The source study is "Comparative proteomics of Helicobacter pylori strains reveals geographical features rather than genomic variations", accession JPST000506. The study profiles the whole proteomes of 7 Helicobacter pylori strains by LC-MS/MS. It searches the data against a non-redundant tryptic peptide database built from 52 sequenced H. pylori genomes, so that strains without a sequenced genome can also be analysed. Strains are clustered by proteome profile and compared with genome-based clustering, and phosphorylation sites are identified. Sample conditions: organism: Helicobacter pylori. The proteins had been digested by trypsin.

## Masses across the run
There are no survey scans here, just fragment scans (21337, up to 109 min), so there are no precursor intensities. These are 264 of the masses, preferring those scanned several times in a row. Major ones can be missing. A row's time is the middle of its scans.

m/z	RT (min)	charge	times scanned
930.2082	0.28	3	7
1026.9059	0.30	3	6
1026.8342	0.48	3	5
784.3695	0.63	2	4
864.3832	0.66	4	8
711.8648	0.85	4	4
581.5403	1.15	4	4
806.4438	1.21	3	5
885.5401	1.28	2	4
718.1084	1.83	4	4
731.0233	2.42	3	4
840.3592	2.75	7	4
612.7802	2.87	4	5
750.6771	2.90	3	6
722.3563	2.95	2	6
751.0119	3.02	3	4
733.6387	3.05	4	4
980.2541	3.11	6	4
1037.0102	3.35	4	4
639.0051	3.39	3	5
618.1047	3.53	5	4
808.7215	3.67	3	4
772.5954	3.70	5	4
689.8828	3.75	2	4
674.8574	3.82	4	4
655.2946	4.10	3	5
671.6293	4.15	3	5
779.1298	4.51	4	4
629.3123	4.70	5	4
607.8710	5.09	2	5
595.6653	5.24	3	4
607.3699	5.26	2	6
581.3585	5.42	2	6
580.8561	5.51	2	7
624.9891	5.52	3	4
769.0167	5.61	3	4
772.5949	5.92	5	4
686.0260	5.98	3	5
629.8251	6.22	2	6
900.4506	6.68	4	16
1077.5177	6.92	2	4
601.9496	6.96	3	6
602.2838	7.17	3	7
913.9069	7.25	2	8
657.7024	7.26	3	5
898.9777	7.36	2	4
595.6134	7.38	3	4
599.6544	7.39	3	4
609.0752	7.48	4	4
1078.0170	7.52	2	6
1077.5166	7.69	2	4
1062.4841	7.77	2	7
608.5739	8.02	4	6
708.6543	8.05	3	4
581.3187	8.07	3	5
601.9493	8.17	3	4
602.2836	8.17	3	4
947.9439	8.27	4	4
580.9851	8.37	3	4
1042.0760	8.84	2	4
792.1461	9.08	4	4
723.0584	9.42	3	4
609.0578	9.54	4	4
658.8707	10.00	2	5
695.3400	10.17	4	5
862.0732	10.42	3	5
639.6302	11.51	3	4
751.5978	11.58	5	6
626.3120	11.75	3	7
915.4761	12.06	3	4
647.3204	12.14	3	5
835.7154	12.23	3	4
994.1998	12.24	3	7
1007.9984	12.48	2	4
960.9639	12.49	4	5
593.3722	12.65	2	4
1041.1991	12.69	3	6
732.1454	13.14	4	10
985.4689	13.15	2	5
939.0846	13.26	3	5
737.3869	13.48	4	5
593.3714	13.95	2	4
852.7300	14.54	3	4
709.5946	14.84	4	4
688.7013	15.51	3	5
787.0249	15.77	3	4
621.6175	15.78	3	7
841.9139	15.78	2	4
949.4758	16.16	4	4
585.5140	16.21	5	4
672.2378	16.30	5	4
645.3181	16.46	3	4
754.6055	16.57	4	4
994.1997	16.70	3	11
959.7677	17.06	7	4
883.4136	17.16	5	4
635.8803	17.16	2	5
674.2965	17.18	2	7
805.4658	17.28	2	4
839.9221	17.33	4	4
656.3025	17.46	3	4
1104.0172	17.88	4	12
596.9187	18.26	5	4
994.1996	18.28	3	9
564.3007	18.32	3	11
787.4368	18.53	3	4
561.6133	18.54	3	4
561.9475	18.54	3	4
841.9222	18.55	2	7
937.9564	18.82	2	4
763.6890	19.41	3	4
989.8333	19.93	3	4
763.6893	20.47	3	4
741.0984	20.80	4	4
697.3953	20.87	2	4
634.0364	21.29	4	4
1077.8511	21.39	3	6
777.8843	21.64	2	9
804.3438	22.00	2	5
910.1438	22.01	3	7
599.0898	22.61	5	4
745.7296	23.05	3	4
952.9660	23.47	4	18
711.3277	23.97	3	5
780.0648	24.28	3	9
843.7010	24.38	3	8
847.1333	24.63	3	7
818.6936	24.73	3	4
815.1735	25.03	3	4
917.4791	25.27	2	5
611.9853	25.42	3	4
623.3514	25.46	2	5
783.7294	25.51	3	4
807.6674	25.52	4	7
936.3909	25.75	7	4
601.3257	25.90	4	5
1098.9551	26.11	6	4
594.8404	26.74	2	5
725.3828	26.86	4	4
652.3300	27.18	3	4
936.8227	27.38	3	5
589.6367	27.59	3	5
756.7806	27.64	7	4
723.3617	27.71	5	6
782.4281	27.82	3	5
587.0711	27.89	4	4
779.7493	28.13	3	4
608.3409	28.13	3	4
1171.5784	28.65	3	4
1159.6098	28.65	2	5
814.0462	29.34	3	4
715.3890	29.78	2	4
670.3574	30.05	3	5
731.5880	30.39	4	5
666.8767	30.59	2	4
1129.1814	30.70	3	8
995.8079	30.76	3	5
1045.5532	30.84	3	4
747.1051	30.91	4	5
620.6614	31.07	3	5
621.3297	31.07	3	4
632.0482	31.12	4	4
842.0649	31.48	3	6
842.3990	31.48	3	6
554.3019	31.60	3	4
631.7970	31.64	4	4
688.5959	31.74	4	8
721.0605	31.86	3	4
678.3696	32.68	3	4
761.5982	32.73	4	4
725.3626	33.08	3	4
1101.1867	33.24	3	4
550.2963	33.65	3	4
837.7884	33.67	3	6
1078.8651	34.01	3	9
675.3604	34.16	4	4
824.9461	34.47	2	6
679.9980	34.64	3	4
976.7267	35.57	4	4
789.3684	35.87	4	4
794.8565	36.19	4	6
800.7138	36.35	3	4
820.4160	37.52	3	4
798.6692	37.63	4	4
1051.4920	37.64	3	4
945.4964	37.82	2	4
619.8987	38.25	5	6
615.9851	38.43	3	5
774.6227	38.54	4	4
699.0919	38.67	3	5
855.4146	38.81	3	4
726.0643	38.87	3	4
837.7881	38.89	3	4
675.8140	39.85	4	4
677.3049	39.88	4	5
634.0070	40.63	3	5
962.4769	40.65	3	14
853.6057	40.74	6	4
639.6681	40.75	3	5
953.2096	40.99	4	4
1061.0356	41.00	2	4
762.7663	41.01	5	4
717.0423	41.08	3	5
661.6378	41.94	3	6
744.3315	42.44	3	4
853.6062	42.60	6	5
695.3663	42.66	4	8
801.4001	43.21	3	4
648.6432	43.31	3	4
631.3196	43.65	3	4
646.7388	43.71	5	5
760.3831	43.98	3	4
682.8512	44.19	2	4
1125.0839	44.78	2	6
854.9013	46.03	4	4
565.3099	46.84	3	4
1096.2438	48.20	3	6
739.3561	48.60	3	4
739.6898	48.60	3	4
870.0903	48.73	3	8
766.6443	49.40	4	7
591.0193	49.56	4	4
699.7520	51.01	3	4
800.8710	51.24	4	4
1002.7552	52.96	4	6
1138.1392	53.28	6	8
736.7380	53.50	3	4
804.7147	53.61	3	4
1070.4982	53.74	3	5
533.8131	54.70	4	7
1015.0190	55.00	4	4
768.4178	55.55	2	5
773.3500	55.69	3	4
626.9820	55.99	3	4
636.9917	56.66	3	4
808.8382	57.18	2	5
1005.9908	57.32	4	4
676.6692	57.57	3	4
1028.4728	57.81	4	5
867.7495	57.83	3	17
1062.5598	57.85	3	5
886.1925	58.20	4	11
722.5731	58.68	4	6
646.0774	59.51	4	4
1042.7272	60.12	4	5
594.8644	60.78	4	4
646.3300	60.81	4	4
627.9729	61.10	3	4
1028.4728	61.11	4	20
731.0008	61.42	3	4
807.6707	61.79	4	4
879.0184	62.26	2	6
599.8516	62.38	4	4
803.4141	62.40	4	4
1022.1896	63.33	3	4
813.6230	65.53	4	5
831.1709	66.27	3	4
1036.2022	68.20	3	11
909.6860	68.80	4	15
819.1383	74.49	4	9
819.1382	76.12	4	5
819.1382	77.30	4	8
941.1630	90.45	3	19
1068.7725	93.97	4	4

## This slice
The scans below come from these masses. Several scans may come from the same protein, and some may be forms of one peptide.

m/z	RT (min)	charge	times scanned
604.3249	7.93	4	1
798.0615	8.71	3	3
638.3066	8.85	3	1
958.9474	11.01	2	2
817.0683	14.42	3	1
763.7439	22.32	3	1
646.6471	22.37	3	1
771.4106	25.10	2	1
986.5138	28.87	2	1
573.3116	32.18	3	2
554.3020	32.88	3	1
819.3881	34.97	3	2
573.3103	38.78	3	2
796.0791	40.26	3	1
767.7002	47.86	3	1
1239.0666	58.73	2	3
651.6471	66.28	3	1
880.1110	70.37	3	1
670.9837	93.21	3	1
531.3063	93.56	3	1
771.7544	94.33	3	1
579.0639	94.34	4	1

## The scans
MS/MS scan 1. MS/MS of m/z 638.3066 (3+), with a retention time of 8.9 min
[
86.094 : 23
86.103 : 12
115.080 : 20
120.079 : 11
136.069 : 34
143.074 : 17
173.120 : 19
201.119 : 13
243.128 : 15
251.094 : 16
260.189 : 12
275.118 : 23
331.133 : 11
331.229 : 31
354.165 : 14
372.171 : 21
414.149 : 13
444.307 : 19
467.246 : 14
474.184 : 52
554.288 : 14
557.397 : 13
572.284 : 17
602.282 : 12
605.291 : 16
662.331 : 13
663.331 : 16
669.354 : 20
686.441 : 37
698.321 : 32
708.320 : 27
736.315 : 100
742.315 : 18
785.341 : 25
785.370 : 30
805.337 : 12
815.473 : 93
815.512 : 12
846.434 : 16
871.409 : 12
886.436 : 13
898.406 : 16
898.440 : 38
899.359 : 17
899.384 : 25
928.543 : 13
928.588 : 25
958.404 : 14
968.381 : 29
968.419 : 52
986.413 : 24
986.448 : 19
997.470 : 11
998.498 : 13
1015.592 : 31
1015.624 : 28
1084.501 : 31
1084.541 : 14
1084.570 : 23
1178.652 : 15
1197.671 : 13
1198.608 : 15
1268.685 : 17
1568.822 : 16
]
Likeliest peptide: AASDGATAALSVISYLEHH
Confidence: toss-up
Competing matches: none close
Ions assigned: 86.094 (immonium L/I) | 698.321 (y5) | 785.370 (y6) | 898.440 (y7) | 1084.541 (y9) | 1268.685 (y11) | 1568.822 (y15)

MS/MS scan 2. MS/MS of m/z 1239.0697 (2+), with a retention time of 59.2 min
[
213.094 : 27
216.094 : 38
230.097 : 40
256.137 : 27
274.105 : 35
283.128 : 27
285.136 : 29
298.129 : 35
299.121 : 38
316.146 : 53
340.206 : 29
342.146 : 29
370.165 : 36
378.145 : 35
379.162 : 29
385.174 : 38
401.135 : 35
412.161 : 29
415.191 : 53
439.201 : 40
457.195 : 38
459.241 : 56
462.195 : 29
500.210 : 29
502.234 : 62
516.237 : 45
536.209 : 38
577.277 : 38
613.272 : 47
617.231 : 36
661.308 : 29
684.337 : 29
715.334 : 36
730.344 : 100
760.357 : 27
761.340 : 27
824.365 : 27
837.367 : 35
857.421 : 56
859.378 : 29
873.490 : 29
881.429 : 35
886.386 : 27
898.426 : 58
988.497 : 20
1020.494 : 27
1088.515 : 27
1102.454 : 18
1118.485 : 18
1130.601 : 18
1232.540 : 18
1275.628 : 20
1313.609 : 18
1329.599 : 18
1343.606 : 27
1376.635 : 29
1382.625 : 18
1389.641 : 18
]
Likeliest peptide: not identified

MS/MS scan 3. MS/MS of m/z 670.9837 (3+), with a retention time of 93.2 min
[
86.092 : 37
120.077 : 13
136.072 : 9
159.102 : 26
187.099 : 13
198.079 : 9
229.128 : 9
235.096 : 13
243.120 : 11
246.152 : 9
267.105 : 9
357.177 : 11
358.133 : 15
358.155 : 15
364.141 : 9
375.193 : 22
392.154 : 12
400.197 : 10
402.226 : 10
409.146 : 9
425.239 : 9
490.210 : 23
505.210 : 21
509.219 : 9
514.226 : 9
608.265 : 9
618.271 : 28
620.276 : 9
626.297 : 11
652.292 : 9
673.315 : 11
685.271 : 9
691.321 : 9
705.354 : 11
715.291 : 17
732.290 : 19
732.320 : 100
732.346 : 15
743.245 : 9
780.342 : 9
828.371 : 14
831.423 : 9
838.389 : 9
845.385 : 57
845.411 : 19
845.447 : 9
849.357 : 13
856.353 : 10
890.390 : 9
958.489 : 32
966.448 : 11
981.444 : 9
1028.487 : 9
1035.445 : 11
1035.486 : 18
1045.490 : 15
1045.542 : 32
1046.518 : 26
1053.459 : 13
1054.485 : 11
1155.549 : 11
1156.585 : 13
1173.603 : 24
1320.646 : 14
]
Likeliest peptide: SVLEDFFQSLINQDEAR
Confidence: near certain
Competing matches: none close
Ions assigned: 120.077 (immonium F) | 229.128 (y2-NH3) | 246.152 (y2) | 358.133 (int NQD) | 358.155 (y6-NH3^2) | 375.193 (y3) | 618.271 (y5) | 673.315 (b6-H2O) | 691.321 (b6) | 715.291 (y6-NH3) | 732.320 (y6) | 828.371 (y7-NH3) | 838.389 (b7) | 845.411 (y7) | 958.489 (y8) | 966.448 (b8) | 1028.487 (y9-NH3) | 1035.486 (b9-H2O) | 1045.542 (y9) | 1053.459 (b9) | 1155.549 (y10-H2O) | 1320.646 (y11)

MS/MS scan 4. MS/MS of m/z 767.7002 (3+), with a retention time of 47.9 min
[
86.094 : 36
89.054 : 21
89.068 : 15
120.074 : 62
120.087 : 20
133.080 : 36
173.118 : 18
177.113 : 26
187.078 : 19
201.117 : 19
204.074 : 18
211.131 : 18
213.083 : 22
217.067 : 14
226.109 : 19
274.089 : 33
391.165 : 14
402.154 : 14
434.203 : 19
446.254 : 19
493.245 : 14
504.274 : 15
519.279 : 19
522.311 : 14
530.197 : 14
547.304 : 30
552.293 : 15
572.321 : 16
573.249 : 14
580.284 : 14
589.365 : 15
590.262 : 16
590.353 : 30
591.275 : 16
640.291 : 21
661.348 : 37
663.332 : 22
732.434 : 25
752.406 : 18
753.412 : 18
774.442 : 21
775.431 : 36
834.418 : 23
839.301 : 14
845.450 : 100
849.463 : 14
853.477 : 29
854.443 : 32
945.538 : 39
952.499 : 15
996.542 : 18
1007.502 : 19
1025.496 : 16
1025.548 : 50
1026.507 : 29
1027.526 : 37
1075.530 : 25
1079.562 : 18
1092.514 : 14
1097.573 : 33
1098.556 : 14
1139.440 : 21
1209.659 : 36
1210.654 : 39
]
Likeliest peptide: no confident match

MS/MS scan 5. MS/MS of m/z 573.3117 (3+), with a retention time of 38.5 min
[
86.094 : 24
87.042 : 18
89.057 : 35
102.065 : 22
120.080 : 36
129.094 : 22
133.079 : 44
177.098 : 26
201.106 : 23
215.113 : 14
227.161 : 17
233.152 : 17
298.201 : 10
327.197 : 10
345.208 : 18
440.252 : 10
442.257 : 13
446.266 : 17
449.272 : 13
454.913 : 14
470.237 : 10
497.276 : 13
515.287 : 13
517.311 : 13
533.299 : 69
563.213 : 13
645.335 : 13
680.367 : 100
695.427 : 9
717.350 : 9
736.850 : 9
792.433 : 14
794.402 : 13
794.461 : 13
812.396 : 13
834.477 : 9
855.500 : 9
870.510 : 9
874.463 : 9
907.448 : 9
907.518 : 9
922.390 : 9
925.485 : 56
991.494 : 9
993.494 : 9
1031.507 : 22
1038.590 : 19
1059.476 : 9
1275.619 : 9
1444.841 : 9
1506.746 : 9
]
Likeliest peptide: (cam)-DTKLPLEALFSTLGR
Confidence: long shot
Competing matches: DTKLPLE(cam)ALFSTLGR, long shot; DTK(cam)LPLEALFSTLGR, long shot; D(cam)TKLPLEALFSTLGR, long shot
Ions assigned (best match): 86.094 (immonium L/I) | 120.080 (immonium F) | 215.113 (y2-NH3) | 446.266 (y4) | 497.276 (y9^2) | 515.287 (b4) | 533.299 (y5) | 680.367 (y6) | 925.485 (b8) | 1038.590 (b9) | 1444.841 (y13)

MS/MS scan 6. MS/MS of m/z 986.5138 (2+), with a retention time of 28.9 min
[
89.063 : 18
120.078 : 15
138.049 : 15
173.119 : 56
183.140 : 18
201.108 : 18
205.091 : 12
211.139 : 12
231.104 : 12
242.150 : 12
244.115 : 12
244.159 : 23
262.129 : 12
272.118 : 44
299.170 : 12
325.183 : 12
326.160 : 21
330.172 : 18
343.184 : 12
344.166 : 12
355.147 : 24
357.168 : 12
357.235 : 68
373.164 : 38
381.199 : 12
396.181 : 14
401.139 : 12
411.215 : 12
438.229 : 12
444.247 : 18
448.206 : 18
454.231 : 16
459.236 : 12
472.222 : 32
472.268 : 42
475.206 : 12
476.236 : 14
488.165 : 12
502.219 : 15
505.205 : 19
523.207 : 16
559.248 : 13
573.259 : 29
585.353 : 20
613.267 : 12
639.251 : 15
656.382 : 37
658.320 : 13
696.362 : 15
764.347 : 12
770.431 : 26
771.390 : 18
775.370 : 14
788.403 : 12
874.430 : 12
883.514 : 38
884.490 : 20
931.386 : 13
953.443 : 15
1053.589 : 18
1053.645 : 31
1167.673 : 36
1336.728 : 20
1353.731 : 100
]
Likeliest peptide: TVGDVFGENGLLNALDPIK
Confidence: very likely
Competing matches: none close
Ions assigned: 120.078 (immonium F) | 299.170 (int LNA) | 373.164 (b4) | 454.231 (b5-H2O) | 472.268 (y4) | 585.353 (y5) | 656.382 (y6) | 658.320 (b7-H2O) | 770.431 (y7) | 883.514 (y8) | 1053.645 (y10) | 1167.673 (y11) | 1336.728 (y13-NH3) | 1353.731 (y13)

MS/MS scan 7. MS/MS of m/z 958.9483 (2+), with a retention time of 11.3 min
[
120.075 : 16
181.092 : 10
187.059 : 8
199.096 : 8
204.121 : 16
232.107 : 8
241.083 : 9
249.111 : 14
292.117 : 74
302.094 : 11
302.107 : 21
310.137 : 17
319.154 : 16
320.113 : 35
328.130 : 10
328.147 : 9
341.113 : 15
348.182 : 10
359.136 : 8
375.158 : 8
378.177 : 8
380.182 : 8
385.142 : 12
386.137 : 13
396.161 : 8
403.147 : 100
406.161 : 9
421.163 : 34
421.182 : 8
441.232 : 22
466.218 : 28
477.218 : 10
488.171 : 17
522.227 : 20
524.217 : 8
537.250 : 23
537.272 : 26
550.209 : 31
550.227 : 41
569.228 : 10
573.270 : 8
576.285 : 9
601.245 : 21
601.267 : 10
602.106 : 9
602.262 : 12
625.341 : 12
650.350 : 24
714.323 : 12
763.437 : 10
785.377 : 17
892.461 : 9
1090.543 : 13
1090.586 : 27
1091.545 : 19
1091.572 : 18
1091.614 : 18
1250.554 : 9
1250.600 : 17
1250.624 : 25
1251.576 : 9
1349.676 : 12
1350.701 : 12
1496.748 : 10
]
Likeliest peptide: DDNPQEPKTEIIENFK
Confidence: very likely
Competing matches: none close
Ions assigned: 537.272 (y4) | 569.228 (b10-NH3^2) | 650.350 (y5) | 763.437 (y6) | 892.461 (y7) | 1250.554 (b11-NH3)

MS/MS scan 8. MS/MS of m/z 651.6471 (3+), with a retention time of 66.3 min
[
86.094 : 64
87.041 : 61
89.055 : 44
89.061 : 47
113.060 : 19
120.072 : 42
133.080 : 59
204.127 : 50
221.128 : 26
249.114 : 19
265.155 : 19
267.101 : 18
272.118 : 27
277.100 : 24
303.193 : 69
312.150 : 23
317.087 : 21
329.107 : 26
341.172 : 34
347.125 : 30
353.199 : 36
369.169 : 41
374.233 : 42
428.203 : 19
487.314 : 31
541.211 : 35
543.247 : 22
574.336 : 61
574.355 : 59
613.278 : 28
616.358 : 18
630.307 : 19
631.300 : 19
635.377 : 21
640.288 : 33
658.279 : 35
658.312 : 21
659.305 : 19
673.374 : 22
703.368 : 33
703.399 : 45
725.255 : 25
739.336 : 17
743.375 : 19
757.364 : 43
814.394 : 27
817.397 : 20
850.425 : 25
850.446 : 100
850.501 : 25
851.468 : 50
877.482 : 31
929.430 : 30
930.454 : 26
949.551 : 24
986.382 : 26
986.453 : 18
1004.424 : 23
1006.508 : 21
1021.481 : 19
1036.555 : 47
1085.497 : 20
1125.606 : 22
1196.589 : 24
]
Likeliest peptide: no reliable match

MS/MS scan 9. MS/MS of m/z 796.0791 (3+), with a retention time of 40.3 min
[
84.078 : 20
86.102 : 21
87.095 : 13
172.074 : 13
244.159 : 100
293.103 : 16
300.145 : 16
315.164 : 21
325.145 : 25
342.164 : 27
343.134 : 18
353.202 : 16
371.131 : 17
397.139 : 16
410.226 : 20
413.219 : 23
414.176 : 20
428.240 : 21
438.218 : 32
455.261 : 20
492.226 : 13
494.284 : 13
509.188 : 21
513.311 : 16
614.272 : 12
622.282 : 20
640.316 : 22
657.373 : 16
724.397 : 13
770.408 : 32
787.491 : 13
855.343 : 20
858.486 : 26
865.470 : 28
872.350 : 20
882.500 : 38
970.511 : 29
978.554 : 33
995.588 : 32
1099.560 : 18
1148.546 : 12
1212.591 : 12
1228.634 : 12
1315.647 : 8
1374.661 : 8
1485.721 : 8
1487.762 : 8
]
Likeliest peptide: GLGNILSNIIYEESLNNNAIPK
Confidence: very likely
Competing matches: none close
Ions assigned: 315.164 (int LSN) | 325.145 (b4-NH3) | 343.134 (int NNN) | 414.176 (int NNNA) | 455.261 (b5) | 509.188 (int YEES) | 770.408 (y7) | 865.470 (b9-NH3) | 882.500 (b9) | 978.554 (b10-NH3) | 995.588 (b10) | 1099.560 (y10) | 1228.634 (y11) | 1374.661 (y12-NH3) | 1487.762 (y13-NH3)

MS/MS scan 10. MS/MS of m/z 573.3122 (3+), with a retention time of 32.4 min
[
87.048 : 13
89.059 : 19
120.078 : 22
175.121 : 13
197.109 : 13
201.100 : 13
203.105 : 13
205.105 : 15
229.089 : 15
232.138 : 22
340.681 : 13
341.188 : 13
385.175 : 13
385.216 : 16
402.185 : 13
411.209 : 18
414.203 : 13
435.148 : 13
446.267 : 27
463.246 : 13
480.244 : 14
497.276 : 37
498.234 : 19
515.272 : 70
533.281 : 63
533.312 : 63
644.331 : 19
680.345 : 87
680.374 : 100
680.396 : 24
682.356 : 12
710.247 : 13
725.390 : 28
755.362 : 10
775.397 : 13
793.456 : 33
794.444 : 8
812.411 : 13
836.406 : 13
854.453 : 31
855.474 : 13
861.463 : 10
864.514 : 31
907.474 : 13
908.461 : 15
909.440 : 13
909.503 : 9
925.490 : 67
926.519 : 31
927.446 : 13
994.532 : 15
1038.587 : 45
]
Likeliest peptide: (cam)-DTKLPLEALFSTLGR
Confidence: long shot
Competing matches: DTK(cam)LPLEALFSTLGR, long shot; DTKLPLE(cam)ALFSTLGR, long shot; D(cam)TKLPLEALFSTLGR, long shot
Ions assigned (best match): 175.121 (y1) | 232.138 (y2) | 385.175 (b3-NH3) | 446.267 (y4) | 463.246 (b8^2) | 497.276 (y9^2) | 533.312 (y5) | 680.374 (y6) | 793.456 (y7) | 854.453 (b7) | 907.474 (b8-H2O) | 908.461 (b8-NH3) | 925.490 (b8) | 1038.587 (b9)

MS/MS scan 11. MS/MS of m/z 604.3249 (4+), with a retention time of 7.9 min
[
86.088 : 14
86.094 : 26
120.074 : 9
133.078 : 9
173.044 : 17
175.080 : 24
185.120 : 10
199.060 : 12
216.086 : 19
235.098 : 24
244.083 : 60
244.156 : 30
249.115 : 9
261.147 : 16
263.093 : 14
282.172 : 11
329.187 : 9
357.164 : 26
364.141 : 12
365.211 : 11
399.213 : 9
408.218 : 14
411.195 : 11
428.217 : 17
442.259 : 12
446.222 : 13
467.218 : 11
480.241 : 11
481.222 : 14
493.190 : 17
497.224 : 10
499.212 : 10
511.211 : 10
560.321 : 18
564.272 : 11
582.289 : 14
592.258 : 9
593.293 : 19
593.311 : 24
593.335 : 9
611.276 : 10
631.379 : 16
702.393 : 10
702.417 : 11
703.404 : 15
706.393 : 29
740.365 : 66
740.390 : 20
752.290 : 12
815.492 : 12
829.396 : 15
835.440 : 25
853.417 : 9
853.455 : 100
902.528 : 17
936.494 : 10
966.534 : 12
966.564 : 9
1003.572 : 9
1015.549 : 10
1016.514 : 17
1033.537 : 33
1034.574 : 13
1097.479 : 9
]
Likeliest peptide: SSGQGVIEALSTPLATSLAASNLVK
Confidence: very likely
Competing matches: none close
Ions assigned: 86.094 (immonium L/I) | 499.212 (b6-NH3) | 631.379 (y6) | 702.417 (y7) | 740.365 (b8-H2O) | 815.492 (y8) | 829.396 (b9) | 902.528 (y9) | 1003.572 (y10)

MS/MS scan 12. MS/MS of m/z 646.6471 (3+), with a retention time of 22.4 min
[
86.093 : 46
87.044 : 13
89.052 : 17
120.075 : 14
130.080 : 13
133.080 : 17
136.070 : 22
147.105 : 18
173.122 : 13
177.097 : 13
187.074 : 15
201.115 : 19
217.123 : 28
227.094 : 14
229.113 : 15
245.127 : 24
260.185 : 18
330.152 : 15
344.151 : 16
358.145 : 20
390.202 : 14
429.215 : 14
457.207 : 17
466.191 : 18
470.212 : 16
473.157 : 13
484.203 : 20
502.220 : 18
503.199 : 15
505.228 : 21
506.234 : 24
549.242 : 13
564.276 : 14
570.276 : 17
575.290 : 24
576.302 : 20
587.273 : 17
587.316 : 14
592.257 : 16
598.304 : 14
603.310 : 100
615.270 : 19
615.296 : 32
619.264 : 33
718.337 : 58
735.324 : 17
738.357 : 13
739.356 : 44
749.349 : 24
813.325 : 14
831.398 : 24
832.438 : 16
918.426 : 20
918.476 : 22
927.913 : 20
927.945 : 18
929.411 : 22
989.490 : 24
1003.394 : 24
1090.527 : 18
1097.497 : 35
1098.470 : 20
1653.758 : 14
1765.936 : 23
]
Likeliest peptide: IMLFDEVTASLDPEMVK
Confidence: very likely
Competing matches: none close
Ions assigned: 86.093 (immonium L/I) | 245.127 (b2) | 603.310 (y5) | 718.337 (y6) | 749.349 (b6) | 989.490 (y9) | 1090.527 (y10)

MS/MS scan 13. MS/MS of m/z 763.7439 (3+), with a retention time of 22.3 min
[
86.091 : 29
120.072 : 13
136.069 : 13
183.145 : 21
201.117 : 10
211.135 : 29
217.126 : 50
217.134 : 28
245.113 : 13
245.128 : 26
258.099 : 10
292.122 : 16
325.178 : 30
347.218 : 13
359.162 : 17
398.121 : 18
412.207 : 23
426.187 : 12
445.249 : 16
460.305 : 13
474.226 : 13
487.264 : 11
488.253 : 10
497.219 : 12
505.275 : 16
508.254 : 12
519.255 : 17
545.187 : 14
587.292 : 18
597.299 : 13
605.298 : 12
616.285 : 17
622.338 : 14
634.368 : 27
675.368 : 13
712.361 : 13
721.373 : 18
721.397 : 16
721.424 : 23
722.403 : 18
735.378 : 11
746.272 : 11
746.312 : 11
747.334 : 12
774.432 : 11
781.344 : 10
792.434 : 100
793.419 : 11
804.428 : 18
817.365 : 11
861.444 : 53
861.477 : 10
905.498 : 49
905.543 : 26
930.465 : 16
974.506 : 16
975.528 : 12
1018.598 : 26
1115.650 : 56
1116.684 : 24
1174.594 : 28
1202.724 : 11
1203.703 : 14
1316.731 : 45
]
Likeliest peptide: MILSGFNPLNSPLIASSSLSLK
Confidence: very likely
Competing matches: none close
Ions assigned: 217.134 (a2) | 245.128 (b2) | 347.218 (y3) | 445.249 (b4) | 460.305 (y4) | 634.368 (y6) | 721.397 (y7) | 774.432 (y8-H2O) | 792.434 (y8) | 1018.598 (y10) | 1115.650 (y11) | 1174.594 (b11) | 1316.731 (y13)

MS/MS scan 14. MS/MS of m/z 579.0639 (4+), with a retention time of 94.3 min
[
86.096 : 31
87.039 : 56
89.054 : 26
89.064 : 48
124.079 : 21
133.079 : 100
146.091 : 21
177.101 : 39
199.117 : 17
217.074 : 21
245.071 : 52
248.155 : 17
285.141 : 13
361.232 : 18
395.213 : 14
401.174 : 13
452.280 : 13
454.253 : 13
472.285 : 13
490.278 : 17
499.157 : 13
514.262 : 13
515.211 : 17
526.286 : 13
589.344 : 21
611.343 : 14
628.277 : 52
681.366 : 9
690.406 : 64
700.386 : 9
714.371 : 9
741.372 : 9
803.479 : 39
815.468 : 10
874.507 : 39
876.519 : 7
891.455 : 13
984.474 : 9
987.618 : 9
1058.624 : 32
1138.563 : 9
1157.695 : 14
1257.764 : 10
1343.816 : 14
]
Likeliest peptide: DEVGNIITQSVVALAITVELTK
Confidence: very likely
Competing matches: none close
Ions assigned: 86.096 (immonium L/I) | 401.174 (b4) | 472.285 (y4-H2O) | 490.278 (y4) | 515.211 (b5) | 690.406 (y6) | 741.372 (b7) | 803.479 (y7) | 874.507 (y8) | 987.618 (y9) | 1138.563 (b11-H2O) | 1157.695 (y11) | 1343.816 (y13)

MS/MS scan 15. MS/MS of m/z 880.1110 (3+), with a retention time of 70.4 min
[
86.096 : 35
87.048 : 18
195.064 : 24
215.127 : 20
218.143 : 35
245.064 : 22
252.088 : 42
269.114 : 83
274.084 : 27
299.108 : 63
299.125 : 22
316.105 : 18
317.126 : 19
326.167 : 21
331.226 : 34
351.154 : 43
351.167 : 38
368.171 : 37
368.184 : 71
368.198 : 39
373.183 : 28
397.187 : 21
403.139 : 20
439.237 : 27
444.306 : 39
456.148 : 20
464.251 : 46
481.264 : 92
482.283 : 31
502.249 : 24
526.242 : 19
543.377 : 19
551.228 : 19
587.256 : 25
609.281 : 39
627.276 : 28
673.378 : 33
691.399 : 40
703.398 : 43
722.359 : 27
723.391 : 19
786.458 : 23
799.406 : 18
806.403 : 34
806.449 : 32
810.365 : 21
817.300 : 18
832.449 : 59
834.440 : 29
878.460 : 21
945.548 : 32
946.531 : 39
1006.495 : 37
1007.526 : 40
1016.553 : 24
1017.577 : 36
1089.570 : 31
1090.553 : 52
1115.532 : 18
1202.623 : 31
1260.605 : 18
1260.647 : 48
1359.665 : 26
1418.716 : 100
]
Likeliest peptide: (cam)-NPVLPIDAETLSADEALEC(cam)VLLAK
Confidence: long shot
Competing matches: none close
Ions assigned: 86.096 (immonium L/I) | 351.167 (b3-NH3) | 368.198 (b3) | 464.251 (b4-NH3) | 543.377 (y5) | 806.449 (b7) | 832.449 (y7) | 945.548 (y8) | 1089.570 (b10-H2O) | 1090.553 (b10-NH3) | 1202.623 (b11-H2O) | 1260.647 (y11) | 1418.716 (y13)

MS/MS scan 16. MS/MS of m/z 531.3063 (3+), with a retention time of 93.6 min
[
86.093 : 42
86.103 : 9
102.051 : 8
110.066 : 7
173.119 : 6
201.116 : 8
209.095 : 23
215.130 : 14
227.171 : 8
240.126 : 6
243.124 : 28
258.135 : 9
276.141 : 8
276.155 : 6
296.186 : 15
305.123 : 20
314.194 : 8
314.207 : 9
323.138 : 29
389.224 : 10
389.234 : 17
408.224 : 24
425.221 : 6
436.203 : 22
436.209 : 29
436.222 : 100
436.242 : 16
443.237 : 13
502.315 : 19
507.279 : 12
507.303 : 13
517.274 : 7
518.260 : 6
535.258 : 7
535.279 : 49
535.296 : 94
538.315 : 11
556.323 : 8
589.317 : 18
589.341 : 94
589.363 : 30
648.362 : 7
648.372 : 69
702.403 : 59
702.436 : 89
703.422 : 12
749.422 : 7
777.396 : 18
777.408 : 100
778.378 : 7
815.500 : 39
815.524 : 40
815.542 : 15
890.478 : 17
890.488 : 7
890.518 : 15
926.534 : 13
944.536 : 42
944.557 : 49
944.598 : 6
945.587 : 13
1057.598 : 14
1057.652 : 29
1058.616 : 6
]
Likeliest peptide: HANIVIEIISLLEK
Confidence: near certain
Competing matches: none close
Ions assigned: 86.093 (immonium L/I) | 276.155 (y2) | 314.207 (int IIS) | 389.224 (b7^2) | 389.234 (y3) | 436.222 (b4) | 502.315 (y4) | 507.303 (a5) | 535.296 (b5) | 589.363 (y5) | 648.372 (b6) | 702.436 (y6) | 815.524 (y7) | 890.518 (b8) | 944.557 (y8) | 1057.652 (y9)

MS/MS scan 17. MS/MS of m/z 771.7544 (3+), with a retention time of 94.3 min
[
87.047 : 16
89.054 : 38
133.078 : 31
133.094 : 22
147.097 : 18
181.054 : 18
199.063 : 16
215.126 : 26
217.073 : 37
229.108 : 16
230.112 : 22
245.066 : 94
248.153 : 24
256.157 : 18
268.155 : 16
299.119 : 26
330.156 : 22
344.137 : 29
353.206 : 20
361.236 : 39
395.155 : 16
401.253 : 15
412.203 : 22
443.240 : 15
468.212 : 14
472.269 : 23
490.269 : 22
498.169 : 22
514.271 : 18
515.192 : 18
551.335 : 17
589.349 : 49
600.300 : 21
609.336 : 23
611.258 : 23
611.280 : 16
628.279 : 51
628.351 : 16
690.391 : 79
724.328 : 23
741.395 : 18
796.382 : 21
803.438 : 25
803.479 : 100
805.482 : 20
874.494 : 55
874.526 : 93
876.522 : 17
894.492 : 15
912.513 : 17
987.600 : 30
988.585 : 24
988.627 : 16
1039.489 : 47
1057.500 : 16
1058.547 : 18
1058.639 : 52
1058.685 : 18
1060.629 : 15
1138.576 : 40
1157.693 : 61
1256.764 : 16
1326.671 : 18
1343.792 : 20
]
Same neutral mass as scan 14, in a different charge state and at about the same time. The peaks in common include scan 14's y6, y7, y8, y9, y11 and y13.
Likeliest peptide: DEVGNIITQSVVALAITVELTK
Confidence: very likely
Competing matches: none close
Ions assigned: 248.153 (y2) | 344.137 (b3) | 361.236 (y3) | 472.269 (y4-H2O) | 498.169 (b5-NH3) | 589.349 (y5) | 611.258 (b6-NH3) | 628.279 (b6) | 690.391 (y6) | 724.328 (b7-NH3) | 803.479 (y7) | 874.526 (y8) | 987.600 (y9) | 1039.489 (b10-H2O) | 1057.500 (b10) | 1058.639 (y10) | 1138.576 (b11-H2O) | 1157.693 (y11) | 1256.764 (y12) | 1326.671 (b13) | 1343.792 (y13)

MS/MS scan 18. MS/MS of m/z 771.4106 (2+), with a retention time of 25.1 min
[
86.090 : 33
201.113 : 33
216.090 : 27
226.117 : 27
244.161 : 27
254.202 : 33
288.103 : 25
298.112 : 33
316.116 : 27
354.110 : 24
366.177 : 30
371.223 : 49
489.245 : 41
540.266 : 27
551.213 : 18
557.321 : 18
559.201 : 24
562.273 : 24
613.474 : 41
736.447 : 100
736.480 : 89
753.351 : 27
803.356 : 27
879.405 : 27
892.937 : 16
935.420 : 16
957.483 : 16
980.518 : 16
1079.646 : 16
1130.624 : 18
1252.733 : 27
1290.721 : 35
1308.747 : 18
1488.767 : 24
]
Likeliest peptide: none found

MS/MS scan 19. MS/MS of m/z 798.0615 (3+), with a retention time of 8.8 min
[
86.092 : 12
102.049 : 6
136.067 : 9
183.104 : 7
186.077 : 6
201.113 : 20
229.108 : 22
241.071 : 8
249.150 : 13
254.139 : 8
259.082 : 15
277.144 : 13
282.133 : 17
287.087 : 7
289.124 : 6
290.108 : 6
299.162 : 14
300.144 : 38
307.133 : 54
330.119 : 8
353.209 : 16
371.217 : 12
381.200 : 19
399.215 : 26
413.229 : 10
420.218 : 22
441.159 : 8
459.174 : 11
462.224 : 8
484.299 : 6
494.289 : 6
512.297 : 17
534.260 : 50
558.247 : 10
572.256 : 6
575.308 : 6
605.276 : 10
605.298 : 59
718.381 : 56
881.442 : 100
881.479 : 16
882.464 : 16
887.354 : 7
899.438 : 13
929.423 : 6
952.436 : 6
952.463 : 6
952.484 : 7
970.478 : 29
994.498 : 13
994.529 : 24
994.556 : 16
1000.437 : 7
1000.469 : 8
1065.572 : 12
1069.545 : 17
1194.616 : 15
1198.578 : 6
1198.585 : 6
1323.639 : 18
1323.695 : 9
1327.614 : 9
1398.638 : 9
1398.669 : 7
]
Likeliest peptide: EVAVLGGGDTAVEEAIYLANIC(cam)K
Confidence: very likely
Competing matches: none close
Ions assigned: 399.215 (b4) | 420.218 (y3) | 494.289 (b5-H2O) | 512.297 (b5) | 534.260 (y4) | 605.298 (y5) | 718.381 (y6) | 881.442 (y7) | 899.438 (b10) | 952.463 (b11-H2O) | 970.478 (b11) | 994.529 (y8) | 1065.572 (y9) | 1069.545 (b12) | 1194.616 (y10) | 1198.585 (b13) | 1323.639 (y11) | 1327.614 (b14) | 1398.669 (b15)

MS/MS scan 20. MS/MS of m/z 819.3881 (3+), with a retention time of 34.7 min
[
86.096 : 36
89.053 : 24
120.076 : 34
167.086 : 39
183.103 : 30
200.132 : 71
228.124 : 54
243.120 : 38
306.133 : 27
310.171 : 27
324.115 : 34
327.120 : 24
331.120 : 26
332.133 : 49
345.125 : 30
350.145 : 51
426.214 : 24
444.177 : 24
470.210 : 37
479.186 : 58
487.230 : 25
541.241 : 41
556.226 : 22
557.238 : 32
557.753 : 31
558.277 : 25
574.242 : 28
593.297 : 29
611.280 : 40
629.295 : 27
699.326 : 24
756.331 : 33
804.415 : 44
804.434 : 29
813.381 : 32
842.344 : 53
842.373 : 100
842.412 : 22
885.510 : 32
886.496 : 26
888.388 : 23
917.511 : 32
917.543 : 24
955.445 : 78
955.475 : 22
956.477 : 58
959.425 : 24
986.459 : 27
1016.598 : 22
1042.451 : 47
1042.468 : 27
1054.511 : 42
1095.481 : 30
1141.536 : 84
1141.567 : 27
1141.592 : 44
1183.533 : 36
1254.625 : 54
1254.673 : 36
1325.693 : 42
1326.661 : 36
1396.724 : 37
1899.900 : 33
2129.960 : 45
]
Likeliest peptide: QVVC(cam)AASDGATAALSVISYLEH(cam)H
Confidence: long shot
Competing matches: QVVC(cam)AASDGATAALSVISYLEHH(cam), long shot; QVVC(cam)AASDGATAALSVISYLE(cam)HH, long shot
Ions assigned (best match): 86.096 (immonium L/I) | 310.171 (b3-NH3) | 470.210 (b4-NH3) | 487.230 (b4) | 541.241 (b5-NH3) | 558.277 (b5) | 699.326 (b7-NH3) | 804.415 (y15-H2O^2) | 813.381 (p-H2O^3) | 842.373 (y6) | 888.388 (b9) | 955.475 (y7) | 959.425 (b10) | 1042.468 (b11-H2O) | 1054.511 (y8) | 1141.567 (y9) | 1254.625 (y10) | 1325.693 (y11) | 1396.724 (y12) | 2129.960 (y20)

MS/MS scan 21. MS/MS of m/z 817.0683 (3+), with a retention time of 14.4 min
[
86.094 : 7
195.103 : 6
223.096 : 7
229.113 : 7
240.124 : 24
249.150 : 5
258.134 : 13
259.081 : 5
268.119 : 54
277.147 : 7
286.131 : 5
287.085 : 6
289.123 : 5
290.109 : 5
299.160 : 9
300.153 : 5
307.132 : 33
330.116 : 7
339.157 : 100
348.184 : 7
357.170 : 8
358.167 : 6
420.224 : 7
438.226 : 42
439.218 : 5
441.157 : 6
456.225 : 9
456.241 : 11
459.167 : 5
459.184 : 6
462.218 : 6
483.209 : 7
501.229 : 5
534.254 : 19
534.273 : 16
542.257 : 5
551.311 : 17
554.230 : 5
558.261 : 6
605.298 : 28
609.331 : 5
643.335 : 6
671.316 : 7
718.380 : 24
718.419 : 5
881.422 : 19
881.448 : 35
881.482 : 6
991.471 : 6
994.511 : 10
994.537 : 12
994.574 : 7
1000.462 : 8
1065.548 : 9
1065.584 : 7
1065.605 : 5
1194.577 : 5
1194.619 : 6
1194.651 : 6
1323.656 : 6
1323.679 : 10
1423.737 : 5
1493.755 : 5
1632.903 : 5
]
Likeliest peptide: E(cam)VAVLGGGDTAVEEAIYLANIC(cam)K
Confidence: long shot
Competing matches: (cam)-EVAVLGGGDTAVEEAIYLANIC(cam)K, long shot
Ions assigned (best match): 86.094 (immonium L/I) | 300.153 (int AVE) | 339.157 (b3-H2O) | 357.170 (b3) | 420.224 (y3) | 438.226 (b4-H2O) | 456.241 (b4) | 534.273 (y4) | 551.311 (b5-H2O) | 605.298 (y5) | 718.380 (y6) | 881.448 (y7) | 994.537 (y8) | 1065.584 (y9) | 1194.619 (y10) | 1323.656 (y11) | 1493.755 (y13)

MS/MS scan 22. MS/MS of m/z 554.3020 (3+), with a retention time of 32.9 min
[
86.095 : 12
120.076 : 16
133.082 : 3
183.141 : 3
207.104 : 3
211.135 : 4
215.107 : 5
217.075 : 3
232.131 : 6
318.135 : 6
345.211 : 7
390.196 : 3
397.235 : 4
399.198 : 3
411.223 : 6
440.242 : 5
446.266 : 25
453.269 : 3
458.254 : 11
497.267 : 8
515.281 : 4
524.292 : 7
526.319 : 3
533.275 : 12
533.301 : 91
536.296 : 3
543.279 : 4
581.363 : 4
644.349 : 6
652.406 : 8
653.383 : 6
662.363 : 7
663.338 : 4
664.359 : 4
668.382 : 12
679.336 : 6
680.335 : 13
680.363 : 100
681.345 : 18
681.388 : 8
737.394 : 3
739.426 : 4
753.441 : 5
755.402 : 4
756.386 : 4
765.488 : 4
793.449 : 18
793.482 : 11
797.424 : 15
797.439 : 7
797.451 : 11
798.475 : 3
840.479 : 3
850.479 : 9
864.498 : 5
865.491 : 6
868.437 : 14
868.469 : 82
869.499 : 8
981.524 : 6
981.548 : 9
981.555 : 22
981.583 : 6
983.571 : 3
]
Likeliest peptide: DTKLPLEALFSTLGR
Confidence: near certain
Competing matches: none close
Ions assigned: 86.095 (immonium L/I) | 215.107 (y2-NH3) | 397.235 (y7^2) | 411.223 (int PLEA) | 440.242 (b4-H2O) | 446.266 (y4) | 453.269 (int LPLE) | 458.254 (b4) | 497.267 (y9^2) | 515.281 (y5-H2O) | 533.301 (y5) | 662.363 (y6-H2O) | 663.338 (y6-NH3) | 668.382 (b6) | 680.363 (y6) | 793.449 (y7) | 797.439 (b7) | 840.479 (a8) | 850.479 (b8-H2O) | 864.498 (y8) | 868.469 (b8) | 981.555 (b9)

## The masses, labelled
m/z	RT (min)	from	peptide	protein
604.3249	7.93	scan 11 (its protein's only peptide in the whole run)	SSGQGVIEALSTPLATSLAASNLVK	cagW (rests on one peptide)
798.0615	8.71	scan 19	EVAVLGGGDTAVEEAIYLANIC(cam)K	trxB
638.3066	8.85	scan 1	AASDGATAALSVISYLEHH (uncertain)	trxB, if the peptide is right
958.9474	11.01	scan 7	DDNPQEPKTEIIENFK	a variant or close relative of site-specific DNA-methyltransferase (adenine-specific) (A0AAW8XEM9)
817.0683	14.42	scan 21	E(cam)VAVLGGGDTAVEEAIYLANIC(cam)K (only a guess)	trxB, if the peptide is right
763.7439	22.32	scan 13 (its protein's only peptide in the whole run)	MILSGFNPLNSPLIASSSLSLK	NADH-ubiquinone oxidoreductase subunit F (A0AAD1DA93) (rests on one peptide)
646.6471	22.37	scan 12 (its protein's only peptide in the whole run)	IMLFDEVTASLDPEMVK	Probable ABC transporter ATP-binding protein PEB1C (A0A2A6Y2L2) (rests on one peptide)
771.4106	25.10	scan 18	unassigned	-
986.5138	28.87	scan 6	TVGDVFGENGLLNALDPIK	Vacuolating cytotoxin domain-containing protein (A0AAE7P9E8)
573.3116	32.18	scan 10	(cam)-DTKLPLEALFSTLGR (only a guess)	Nickel-dependent hydrogenase large subunit (A0A7K1P1Y1), if the peptide is right
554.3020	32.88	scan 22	DTKLPLEALFSTLGR	Nickel-dependent hydrogenase large subunit (A0A7K1P1Y1)
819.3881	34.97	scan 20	QVVC(cam)AASDGATAALSVISYLEH(cam)H (only a guess)	trxB, if the peptide is right
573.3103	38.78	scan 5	(cam)-DTKLPLEALFSTLGR (only a guess)	Nickel-dependent hydrogenase large subunit (A0A7K1P1Y1), if the peptide is right
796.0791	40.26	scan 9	GLGNILSNIIYEESLNNNAIPK	a variant or close relative of Vacuolating cytotoxin domain-containing protein (A0AAE7P9E8)
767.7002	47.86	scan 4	unassigned	-
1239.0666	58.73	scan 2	unassigned	-
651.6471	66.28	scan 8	unassigned	-
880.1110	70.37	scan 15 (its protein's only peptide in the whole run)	(cam)-NPVLPIDAETLSADEALEC(cam)VLLAK (only a guess)	bioB, if the peptide is right (rests on one peptide)
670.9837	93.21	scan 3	SVLEDFFQSLINQDEAR	dnaX
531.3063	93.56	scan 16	HANIVIEIISLLEK	a variant or close relative of fbp
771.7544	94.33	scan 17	DEVGNIITQSVVALAITVELTK	2-oxoglutarate-acceptor oxidoreductase subunitOorC (A0AAD1DCR5)
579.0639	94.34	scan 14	DEVGNIITQSVVALAITVELTK	2-oxoglutarate-acceptor oxidoreductase subunitOorC (A0AAD1DCR5)

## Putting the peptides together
- Scans 6 and 9: 2 peptides of Vacuolating cytotoxin domain-containing protein (HG562_03850, A0AAE7P9E8) or of its close relatives.